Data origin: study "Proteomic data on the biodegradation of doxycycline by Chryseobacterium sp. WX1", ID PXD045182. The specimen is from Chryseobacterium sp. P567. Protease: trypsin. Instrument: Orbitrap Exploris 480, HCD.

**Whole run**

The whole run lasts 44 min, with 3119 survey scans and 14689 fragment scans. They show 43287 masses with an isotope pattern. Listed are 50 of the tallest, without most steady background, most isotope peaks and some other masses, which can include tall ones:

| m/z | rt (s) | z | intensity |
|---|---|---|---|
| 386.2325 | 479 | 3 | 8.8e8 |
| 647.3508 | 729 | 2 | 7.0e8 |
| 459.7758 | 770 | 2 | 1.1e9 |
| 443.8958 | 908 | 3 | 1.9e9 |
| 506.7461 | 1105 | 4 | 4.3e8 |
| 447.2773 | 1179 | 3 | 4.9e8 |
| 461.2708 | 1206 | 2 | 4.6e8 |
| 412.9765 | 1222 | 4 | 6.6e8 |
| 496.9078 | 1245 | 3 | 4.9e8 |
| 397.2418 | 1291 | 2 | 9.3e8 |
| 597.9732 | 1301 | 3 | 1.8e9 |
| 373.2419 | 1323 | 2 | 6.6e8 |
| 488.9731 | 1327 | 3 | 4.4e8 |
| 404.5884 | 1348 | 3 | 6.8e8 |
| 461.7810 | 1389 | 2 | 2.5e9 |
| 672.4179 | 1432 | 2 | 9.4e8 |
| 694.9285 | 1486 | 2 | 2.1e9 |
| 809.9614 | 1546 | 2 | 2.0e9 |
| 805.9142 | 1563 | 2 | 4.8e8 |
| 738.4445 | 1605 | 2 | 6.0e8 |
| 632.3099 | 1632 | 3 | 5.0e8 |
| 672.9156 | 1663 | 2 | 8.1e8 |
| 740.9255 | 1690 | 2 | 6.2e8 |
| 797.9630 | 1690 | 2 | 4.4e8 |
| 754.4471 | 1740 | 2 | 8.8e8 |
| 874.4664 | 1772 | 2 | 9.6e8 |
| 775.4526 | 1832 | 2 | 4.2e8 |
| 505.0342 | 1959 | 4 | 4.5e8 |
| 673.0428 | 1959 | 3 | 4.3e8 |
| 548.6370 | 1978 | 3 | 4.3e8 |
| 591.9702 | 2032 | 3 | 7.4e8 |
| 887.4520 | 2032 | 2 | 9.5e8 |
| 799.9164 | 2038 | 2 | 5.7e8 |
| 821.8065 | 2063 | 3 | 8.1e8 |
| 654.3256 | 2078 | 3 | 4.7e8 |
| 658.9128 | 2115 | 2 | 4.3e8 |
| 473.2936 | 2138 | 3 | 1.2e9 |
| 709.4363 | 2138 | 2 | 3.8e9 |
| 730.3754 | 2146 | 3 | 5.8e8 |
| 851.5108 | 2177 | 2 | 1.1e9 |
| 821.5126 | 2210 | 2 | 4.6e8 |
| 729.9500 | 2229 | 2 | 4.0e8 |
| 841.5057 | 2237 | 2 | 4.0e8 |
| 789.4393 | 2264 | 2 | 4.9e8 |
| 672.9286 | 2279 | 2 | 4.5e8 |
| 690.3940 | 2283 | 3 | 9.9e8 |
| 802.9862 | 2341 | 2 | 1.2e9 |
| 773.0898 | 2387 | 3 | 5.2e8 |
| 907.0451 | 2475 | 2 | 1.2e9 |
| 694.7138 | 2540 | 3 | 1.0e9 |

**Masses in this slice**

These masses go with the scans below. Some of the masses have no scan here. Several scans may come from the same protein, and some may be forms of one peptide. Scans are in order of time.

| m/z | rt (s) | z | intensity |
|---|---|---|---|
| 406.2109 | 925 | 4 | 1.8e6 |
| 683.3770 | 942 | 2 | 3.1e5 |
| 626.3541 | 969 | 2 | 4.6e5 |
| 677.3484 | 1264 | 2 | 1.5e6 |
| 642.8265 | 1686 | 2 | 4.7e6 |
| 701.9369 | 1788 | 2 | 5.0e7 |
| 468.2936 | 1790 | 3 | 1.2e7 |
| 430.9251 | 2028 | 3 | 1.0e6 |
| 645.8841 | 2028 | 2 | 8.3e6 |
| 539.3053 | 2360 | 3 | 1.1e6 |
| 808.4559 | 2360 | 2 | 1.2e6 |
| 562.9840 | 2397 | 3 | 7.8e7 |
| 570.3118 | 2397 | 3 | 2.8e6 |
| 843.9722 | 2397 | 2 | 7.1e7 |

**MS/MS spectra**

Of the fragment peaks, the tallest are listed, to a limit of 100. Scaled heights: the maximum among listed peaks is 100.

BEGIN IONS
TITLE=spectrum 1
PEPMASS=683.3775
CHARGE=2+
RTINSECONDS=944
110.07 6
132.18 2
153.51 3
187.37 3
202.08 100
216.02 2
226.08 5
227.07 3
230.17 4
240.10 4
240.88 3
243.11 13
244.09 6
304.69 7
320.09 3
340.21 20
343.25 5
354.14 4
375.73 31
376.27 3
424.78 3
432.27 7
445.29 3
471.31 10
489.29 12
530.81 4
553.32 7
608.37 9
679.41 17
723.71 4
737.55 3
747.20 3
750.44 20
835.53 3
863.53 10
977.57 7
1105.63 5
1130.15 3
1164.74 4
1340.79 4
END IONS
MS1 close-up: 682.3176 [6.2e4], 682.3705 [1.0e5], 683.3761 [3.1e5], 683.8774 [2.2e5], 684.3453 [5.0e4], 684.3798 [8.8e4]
Best candidate: (tmt)-LQHAAINQQN
Assignment confidence: confident, 99%
Lower-ranked matches: none in contention
Interpreted peaks:
375.73 → b5(2+)
750.44 → b5
679.41 → b4
243.11 → y2-18
489.29 → b7(2+)
863.53 → b6
471.31 → b2
608.37 → b3
432.27 → b6(2+)
553.32 → b8(2+)
977.57 → b7
110.07 → imm(H)
244.09 → y2-17
1105.63 → b8
343.25 → b1
230.17 → tag ion
835.53 → a6

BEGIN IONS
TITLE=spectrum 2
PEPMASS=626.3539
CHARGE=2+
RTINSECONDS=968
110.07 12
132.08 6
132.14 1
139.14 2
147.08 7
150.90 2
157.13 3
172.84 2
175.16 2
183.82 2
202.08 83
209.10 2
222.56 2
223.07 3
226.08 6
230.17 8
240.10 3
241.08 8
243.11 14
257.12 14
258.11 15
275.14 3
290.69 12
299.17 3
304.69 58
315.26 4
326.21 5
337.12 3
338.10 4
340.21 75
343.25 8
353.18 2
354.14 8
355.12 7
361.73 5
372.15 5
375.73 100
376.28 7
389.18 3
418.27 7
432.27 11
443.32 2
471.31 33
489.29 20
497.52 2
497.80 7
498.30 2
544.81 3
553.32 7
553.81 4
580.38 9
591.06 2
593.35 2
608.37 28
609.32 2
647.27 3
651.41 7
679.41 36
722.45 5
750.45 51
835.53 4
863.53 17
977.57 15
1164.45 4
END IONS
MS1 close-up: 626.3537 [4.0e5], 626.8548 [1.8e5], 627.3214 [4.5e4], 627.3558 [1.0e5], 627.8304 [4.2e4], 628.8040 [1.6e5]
Against scan 1, the neutral mass is about 114.05 Da lighter. The peaks in common include scan 1's b4, b5, b5(2+), b6, b6(2+), b7, b7(2+) and b8(2+).
Best candidate: (tmt)-LQHAAINQQ
Assignment confidence: confident, 99%
Lower-ranked matches: none in contention
Interpreted peaks:
375.73 → b5(2+)
340.21 → b4(2+)
750.45 → b5
679.41 → b4
471.31 → b2
608.37 → b3
489.29 → b7(2+)
863.53 → b6
258.11 → y2-17
977.57 → b7
257.12 → y2-18
243.11 → int. NQ
110.07 → imm(H)
432.27 → b6(2+)
580.38 → a3
343.25 → b1
230.17 → tag ion
651.41 → a4
553.32 → b8(2+)
147.08 → y1
372.15 → y3-17
722.45 → a5
315.26 → a1
835.53 → a6
544.81 → b8-17(2+)
275.14 → y2
299.17 → int. AIN
389.18 → y3
443.32 → a2
209.10 → int. HA

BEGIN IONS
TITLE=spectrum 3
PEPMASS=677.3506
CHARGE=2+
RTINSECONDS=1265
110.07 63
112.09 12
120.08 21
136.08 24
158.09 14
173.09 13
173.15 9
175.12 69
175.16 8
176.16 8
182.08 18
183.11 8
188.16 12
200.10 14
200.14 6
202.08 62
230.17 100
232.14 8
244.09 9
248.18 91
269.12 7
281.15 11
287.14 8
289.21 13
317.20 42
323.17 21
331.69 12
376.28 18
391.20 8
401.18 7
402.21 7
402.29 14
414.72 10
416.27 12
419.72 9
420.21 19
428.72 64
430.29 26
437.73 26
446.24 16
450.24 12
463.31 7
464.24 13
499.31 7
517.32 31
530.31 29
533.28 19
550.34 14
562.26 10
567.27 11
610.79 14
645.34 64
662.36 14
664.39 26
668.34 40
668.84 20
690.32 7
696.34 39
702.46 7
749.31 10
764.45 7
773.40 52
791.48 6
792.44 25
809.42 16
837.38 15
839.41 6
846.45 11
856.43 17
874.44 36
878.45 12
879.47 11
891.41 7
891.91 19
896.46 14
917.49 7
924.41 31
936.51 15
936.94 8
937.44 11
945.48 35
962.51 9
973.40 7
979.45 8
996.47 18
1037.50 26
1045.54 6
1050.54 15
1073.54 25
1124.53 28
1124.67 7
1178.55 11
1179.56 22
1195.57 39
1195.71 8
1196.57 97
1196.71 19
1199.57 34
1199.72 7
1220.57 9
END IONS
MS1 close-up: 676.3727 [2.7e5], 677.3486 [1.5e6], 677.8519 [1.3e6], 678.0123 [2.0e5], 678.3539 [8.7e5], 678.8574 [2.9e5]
Best candidate: (tmt)-SLSFQSGNER
Assignment confidence: confident, 99%
Lower-ranked matches: none in contention
Interpreted peaks:
230.17 → tag ion
175.12 → y1
317.20 → b1
668.34 → prec-18(2+)
517.32 → b3
924.41 → y8
664.39 → b4
430.29 → b2
1037.50 → y9
792.44 → b5
120.08 → imm(F)
668.84 → prec-17(2+)
1050.54 → b8
837.38 → y7
936.51 → b7
158.09 → y1-17
402.29 → a2
289.21 → a1
112.09 → imm(R-17)
879.47 → b6
562.26 → y5
287.14 → y2-17
764.45 → a5
690.32 → y6
401.18 → y3-17
499.31 → b3-18

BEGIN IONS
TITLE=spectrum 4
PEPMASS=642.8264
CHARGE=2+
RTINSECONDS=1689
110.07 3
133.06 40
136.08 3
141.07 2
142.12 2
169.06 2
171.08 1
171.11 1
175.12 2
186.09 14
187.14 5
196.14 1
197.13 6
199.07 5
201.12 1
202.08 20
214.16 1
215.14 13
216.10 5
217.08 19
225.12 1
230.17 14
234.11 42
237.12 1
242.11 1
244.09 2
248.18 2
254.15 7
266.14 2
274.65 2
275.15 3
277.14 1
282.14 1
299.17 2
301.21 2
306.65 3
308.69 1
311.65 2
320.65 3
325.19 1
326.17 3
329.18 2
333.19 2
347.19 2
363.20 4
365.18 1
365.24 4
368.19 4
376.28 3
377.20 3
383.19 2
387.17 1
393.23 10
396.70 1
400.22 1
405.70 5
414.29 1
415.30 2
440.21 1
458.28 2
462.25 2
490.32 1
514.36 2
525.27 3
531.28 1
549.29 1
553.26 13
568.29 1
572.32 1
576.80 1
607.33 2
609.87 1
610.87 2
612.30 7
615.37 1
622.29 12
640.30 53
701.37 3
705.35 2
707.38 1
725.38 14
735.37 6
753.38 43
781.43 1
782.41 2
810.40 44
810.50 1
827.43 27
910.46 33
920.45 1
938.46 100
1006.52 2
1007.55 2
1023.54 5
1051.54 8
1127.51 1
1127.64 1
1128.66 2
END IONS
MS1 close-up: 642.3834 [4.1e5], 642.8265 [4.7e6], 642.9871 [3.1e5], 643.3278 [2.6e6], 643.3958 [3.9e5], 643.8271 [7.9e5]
Best candidate: (tmt)-YC(cam)SLGQITN
Assignment confidence: confident, 99%
Lower-ranked matches: none in contention
Interpreted peaks:
938.46 → b6
640.30 → b3
810.40 → b5
753.38 → b4
234.11 → y2
133.06 → y1
910.46 → a6
217.08 → y2-17
230.17 → tag ion
186.09 → int. GQ
725.38 → a4
553.26 → b2
215.14 → int. IT
622.29 → b3-18
393.23 → b1
1051.54 → b7
612.30 → a3
735.37 → b4-18
197.13 → int. IT-18
187.14 → int. IT-28
216.10 → y2-18
1023.54 → a7
365.24 → a1
136.08 → imm(Y)
525.27 → a2
299.17 → int. LGQ
329.18 → y3-18
782.41 → a5
347.19 → y3
400.22 → int. GQIT
171.11 → int. LG
920.45 → b6-18
201.12 → int. SL

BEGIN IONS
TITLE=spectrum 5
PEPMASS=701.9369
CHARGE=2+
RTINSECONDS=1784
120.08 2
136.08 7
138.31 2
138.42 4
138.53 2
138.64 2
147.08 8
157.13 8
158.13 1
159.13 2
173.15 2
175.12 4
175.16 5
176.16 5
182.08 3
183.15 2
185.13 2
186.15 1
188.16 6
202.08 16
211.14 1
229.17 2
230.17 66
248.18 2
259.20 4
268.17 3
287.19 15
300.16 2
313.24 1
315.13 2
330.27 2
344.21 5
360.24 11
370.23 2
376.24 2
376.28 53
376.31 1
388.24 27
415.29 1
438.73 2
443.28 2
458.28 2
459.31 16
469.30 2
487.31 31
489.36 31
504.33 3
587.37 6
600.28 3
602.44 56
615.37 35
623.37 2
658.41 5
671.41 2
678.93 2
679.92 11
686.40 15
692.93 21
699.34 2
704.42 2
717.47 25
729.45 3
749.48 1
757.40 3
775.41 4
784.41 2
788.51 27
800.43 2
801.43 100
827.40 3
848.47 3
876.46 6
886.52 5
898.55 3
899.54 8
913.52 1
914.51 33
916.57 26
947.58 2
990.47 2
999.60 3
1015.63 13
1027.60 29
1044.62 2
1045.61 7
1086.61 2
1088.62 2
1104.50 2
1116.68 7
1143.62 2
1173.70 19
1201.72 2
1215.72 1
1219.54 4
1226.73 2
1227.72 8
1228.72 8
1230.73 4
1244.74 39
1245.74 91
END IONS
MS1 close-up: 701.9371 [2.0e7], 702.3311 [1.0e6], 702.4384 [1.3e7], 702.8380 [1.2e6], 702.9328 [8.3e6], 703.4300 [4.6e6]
Best candidate: (tmt)-GTVQADILK(tmt)
Assignment confidence: confident, 99%
Lower-ranked matches: none in contention
Interpreted peaks:
801.43 → b6
230.17 → tag ion
602.44 → y3
376.28 → y1
615.37 → b4
914.51 → b7
489.36 → y2
487.31 → b3
1027.60 → b8
388.24 → b2
788.51 → y5
916.57 → y6
717.47 → y4
692.93 → prec-18(2+)
459.31 → a3
686.40 → b5
287.19 → b1
1015.63 → y7
360.24 → a2
899.54 → y6-17
1116.68 → y8
587.37 → a4
658.41 → a5
886.52 → a7
259.20 → a1
999.60 → a8
898.55 → y6-18
469.30 → b3-18
370.23 → b2-18
315.13 → int. QAD
300.16 → int. ADI
784.41 → b6-17

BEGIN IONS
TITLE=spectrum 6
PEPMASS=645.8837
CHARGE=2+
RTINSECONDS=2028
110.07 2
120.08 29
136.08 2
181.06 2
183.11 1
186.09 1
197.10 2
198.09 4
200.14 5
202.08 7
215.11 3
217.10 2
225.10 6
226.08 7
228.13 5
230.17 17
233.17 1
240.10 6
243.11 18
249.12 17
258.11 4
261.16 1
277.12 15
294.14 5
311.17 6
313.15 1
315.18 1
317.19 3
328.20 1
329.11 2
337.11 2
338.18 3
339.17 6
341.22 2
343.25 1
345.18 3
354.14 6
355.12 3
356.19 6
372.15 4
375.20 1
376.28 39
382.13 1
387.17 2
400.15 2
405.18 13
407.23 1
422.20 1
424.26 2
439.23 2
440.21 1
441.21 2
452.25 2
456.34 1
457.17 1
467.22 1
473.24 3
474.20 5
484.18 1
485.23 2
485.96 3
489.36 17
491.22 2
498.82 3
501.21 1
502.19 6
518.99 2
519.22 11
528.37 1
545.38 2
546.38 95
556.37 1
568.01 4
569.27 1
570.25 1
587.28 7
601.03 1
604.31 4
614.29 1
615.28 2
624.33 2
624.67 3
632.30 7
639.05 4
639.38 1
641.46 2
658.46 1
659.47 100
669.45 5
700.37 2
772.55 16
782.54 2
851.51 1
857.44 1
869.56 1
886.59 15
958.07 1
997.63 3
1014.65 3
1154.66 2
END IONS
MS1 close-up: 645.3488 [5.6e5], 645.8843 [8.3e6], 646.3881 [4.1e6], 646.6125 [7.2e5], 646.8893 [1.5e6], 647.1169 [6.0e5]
Best candidate: FEQNILGLK(tmt)
Assignment confidence: confident, 99%
Lower-ranked matches: none in contention
Interpreted peaks:
659.47 → y4
546.38 → y3
376.28 → y1
120.08 → imm(F)
243.11 → int. QN
489.36 → y2
249.12 → a2
230.17 → tag ion
772.55 → y5
277.12 → b2
886.59 → y6
405.18 → b3
519.22 → b4
632.30 → b5
356.19 → int. QNI
354.14 → int. EQN-18
502.19 → b4-17
240.10 → int. EQ-18
200.14 → int. NI-28
228.13 → int. NI
372.15 → int. EQN
604.31 → a5
258.11 → int. EQ
997.63 → y7-17
215.11 → int. QN-28
1014.65 → y7
491.22 → a4
615.28 → b5-17
485.23 → int. EQNI
387.17 → b3-18
641.46 → y4-18
341.22 → int. NIL
869.56 → y6-17
501.21 → b4-18
528.37 → y3-18
614.29 → b5-18

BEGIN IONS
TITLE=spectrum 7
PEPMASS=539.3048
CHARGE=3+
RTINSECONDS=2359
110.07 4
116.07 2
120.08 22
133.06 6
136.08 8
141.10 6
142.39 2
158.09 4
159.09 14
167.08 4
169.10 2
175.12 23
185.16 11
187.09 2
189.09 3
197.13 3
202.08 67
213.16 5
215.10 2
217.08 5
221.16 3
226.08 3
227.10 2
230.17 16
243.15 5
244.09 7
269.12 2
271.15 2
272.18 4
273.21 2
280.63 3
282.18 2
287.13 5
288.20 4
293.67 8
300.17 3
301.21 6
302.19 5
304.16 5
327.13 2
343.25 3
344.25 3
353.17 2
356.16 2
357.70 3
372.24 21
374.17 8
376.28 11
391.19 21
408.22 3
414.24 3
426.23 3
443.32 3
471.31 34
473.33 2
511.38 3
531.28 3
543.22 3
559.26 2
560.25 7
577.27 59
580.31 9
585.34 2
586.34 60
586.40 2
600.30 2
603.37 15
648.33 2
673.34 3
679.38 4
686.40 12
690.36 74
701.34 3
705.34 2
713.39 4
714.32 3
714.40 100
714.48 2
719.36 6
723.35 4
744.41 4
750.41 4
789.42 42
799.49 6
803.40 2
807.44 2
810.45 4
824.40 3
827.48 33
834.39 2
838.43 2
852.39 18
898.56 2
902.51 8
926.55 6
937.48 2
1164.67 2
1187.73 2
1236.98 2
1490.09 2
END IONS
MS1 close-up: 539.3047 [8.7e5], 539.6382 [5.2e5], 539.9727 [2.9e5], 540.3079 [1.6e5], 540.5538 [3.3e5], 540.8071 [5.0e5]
Best candidate: (tmt)-AAVDQLVIWSER
Assignment confidence: confident, 99%
Lower-ranked matches: none in contention
Interpreted peaks:
714.40 → b5
690.36 → y5
586.34 → b4
577.27 → y4
789.42 → y6
471.31 → b3
827.48 → b6
175.12 → y1
372.24 → b2
391.19 → y3
230.17 → tag ion
159.09 → imm(W)
686.40 → a5
185.16 → int. LV-28
902.51 → y7
374.17 → y3-17
244.09 → int. DQ
560.25 → y4-17
799.49 → a6
301.21 → b1
926.55 → b7
304.16 → y2
217.08 → int. SE
287.13 → y2-17
213.16 → int. LV
158.09 → y1-17
810.45 → b6-17
272.18 → int. IW-28
300.17 → int. IW
443.32 → a3
280.63 → y4-17(2+)
344.25 → a2
673.34 → y5-17
189.09 → int. SE-28
559.26 → y4-18
898.56 → a7
215.10 → int. VD
273.21 → a1

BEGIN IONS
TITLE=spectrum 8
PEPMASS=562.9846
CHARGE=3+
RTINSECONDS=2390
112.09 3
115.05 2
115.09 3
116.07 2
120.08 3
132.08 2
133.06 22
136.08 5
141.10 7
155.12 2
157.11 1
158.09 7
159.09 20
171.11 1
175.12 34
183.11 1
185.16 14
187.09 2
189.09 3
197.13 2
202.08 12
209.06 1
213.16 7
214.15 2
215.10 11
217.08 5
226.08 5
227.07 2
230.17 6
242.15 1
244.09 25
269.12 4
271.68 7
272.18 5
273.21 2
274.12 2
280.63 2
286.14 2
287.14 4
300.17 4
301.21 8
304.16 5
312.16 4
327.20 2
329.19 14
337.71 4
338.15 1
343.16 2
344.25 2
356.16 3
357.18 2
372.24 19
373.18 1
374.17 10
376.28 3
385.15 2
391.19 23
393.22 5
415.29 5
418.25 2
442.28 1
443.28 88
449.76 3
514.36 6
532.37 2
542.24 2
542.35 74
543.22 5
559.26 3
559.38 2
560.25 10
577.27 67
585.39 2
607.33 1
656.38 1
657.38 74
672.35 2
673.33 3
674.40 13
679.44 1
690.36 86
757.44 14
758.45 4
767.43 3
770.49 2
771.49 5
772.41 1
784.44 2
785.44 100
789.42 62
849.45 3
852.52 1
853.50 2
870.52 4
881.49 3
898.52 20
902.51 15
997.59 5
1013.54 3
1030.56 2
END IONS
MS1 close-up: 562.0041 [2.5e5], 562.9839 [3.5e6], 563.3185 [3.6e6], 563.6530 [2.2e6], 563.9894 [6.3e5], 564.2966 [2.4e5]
Relative to scan 7, this peptide measures about 71.04 Da heavier. The peaks in common include scan 7's b2, y1, y2, y3, y4, y5, y6 and y7. Shifted by that mass: that scan's b3 to 542.35 (b4 here), b4 to 657.38 (b5 here), b5 to 785.44 (b6 here), b6 to 898.52 (b7 here), b7 to 997.59 (b8 here).
Best candidate: (tmt)-AAAVDQLVIWSER
Assignment confidence: confident, 99%
Lower-ranked matches: none in contention
Interpreted peaks:
785.44 → b6
443.28 → b3
690.36 → y5
657.38 → b5
542.35 → b4
577.27 → y4
789.42 → y6
175.12 → y1
244.09 → int. DQ
391.19 → y3
898.52 → b7
159.09 → imm(W)
372.24 → b2
902.51 → y7
185.16 → int. LV-28
757.44 → a6
215.10 → int. VD
560.25 → y4-17
374.17 → y3-17
301.21 → b1
213.16 → int. LV
158.09 → y1-17
514.36 → a4
230.17 → tag ion
304.16 → y2
272.18 → int. IW-28
217.08 → int. SE
997.59 → b8
415.29 → a3
300.17 → int. IW
287.14 → y2-17
870.52 → a7
673.33 → y5-17
881.49 → b7-17
189.09 → int. SE-28
767.43 → b6-18
559.26 → y4-18
1013.54 → y8-17
112.09 → imm(R-17)
343.16 → int. VDQ
344.25 → a2
1030.56 → y8
672.35 → y5-18
273.21 → a1
357.18 → int. DQL
274.12 → int. WS
214.15 → int. QL-28
286.14 → int. AVD
280.63 → y4-17(2+)
242.15 → int. QL
171.11 → int. AV
373.18 → y3-18
157.11 → y1-18

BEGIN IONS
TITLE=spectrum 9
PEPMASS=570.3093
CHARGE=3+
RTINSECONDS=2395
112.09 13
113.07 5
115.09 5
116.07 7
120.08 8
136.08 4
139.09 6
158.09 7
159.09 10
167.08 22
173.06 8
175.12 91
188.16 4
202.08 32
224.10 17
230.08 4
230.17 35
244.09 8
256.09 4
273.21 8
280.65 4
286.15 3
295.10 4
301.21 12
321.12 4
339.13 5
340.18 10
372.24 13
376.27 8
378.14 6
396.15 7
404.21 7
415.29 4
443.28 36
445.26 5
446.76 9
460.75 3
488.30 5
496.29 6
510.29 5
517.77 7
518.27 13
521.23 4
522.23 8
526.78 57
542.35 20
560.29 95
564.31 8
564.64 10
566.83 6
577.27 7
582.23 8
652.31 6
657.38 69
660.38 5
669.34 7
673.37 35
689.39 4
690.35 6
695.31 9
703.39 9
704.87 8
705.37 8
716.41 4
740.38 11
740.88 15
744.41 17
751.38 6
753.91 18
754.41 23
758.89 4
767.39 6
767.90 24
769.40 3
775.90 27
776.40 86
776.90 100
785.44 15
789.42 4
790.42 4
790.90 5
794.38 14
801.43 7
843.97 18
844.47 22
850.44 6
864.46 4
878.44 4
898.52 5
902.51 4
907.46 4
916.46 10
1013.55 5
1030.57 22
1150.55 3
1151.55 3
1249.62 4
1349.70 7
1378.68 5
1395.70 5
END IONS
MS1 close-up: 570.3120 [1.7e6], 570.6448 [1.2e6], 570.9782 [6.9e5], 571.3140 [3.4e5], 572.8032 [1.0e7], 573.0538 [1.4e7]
Relative to scan 8, the neutral mass is about 21.97 Da heavier. Recurring here: that scan's b3, b4, y1, y4, y5, y6, y7 and y8.
Best candidate: (tmt)-AAAVDQLVIWSER + a sodium ion in place of a proton (+21.982 Da) (site open)
Assignment confidence: probable, 90%
Lower-ranked matches: none in contention
Interpreted peaks:
175.12 → y1
443.28 → b3
230.17 → tag ion
1030.57 → y8
542.35 → b4
372.24 → b2
112.09 → imm(R-17)
301.21 → b1
564.64 → prec-17(3+)
159.09 → imm(W)
705.37 → y12(2+)+i
704.87 → y12(2+)
564.31 → prec-18(3+)
273.21 → a1
577.27 → y4
158.09 → y1-17
669.34 → y11(2+)
690.35 → y5
1013.55 → y8-17
902.51 → y7
790.42 → y6+i
789.42 → y6
415.29 → a3
1249.62 → y10-17
1151.55 → y9-17+i
1150.55 → y9-17
286.15 → y2-18

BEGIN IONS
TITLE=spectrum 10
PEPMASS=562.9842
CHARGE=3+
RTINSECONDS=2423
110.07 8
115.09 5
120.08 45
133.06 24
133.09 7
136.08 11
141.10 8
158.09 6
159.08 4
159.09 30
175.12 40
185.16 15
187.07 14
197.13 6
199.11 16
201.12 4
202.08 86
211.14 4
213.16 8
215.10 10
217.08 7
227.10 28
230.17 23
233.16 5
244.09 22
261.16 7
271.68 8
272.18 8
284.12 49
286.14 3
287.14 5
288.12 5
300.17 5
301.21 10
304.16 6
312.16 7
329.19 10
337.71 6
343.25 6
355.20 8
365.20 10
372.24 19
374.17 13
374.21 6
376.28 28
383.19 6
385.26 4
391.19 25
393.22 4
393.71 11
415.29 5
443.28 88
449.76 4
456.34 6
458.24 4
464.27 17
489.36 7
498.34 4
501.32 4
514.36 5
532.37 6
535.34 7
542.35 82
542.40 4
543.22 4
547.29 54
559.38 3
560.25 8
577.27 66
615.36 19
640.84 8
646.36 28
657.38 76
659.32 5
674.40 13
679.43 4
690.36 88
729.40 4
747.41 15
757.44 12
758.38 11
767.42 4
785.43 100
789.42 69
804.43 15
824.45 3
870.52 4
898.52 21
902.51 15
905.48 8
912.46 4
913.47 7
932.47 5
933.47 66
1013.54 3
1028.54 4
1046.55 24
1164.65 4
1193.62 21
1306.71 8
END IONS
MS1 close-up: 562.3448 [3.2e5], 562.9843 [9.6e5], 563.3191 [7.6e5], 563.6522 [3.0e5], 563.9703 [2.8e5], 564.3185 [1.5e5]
The same precursor as scan 8. Shared peaks include that scan's b7, y1, y2, y3, y4, y5, y6 and y7.
Best candidate: (tmt)-AAAVDQLVIWSER
Assignment confidence: confident, 99%
Lower-ranked matches: none in contention
Interpreted peaks:
785.43 → b6
443.28 → b3
690.36 → y5
542.35 → b4
657.38 → b5
789.42 → y6
577.27 → y4
175.12 → y1
159.09 → imm(W)
391.19 → y3
230.17 → tag ion
244.09 → int. DQ
898.52 → b7
372.24 → b2
902.51 → y7
185.16 → int. LV-28
374.17 → y3-17
757.44 → a6
215.10 → int. VD
301.21 → b1
560.25 → y4-17
272.18 → int. IW-28
213.16 → int. LV
217.08 → int. SE
304.16 → y2
158.09 → y1-17
514.36 → a4
415.29 → a3
300.17 → int. IW
287.14 → y2-17
870.52 → a7
767.42 → b6-18
286.14 → int. AVD
1013.54 → y8-17

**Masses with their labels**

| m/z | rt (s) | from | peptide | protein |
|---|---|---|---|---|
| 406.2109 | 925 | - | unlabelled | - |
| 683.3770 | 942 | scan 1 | (tmt)-LQHAAINQQN | icmF |
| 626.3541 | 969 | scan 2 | (tmt)-LQHAAINQQ | icmF |
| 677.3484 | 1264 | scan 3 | (tmt)-SLSFQSGNER | SusC/RagA family TonB-linked outer membrane protein (A0A411DRF0) |
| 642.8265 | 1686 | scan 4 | (tmt)-YC(cam)SLGQITN | icmF |
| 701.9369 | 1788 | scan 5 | (tmt)-GTVQADILK(tmt) | icmF |
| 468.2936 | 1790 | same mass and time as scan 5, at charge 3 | (tmt)-GTVQADILK(tmt) | icmF |
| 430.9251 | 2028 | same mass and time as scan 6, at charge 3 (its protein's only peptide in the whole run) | FEQNILGLK(tmt) | Peptidyl-prolyl cis-trans isomerase (A0A411DPC2) (rests on one peptide) |
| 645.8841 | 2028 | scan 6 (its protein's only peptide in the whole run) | FEQNILGLK(tmt) | Peptidyl-prolyl cis-trans isomerase (A0A411DPC2) (rests on one peptide) |
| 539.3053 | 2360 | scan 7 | (tmt)-AAVDQLVIWSER | ftsY |
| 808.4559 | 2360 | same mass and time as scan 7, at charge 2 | (tmt)-AAVDQLVIWSER | ftsY |
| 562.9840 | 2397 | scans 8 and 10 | (tmt)-AAAVDQLVIWSER | ftsY |
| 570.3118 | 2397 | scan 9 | (tmt)-AAAVDQLVIWSER with a sodium ion in place of a proton (+21.982 Da); the site is not settled | ftsY |
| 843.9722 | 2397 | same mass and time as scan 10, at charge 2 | (tmt)-AAAVDQLVIWSER | ftsY |

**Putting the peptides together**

- Scans 1, 2, 4 and 5: 4 peptides of Fused isobutyryl-CoA mutase (icmF, A0A1Z3W583, Chryseobacterium indologenes). These scans cover residues 751-759, 1074-1083 and 1094-1102 of its 1115 residues.
- Scans 7, 8, 9 and 10: 2 peptides of Signal recognition particle receptor FtsY (ftsY, A0A1Z3W4E4, Chryseobacterium indologenes). These scans cover residues 155-167 of its 317 residues.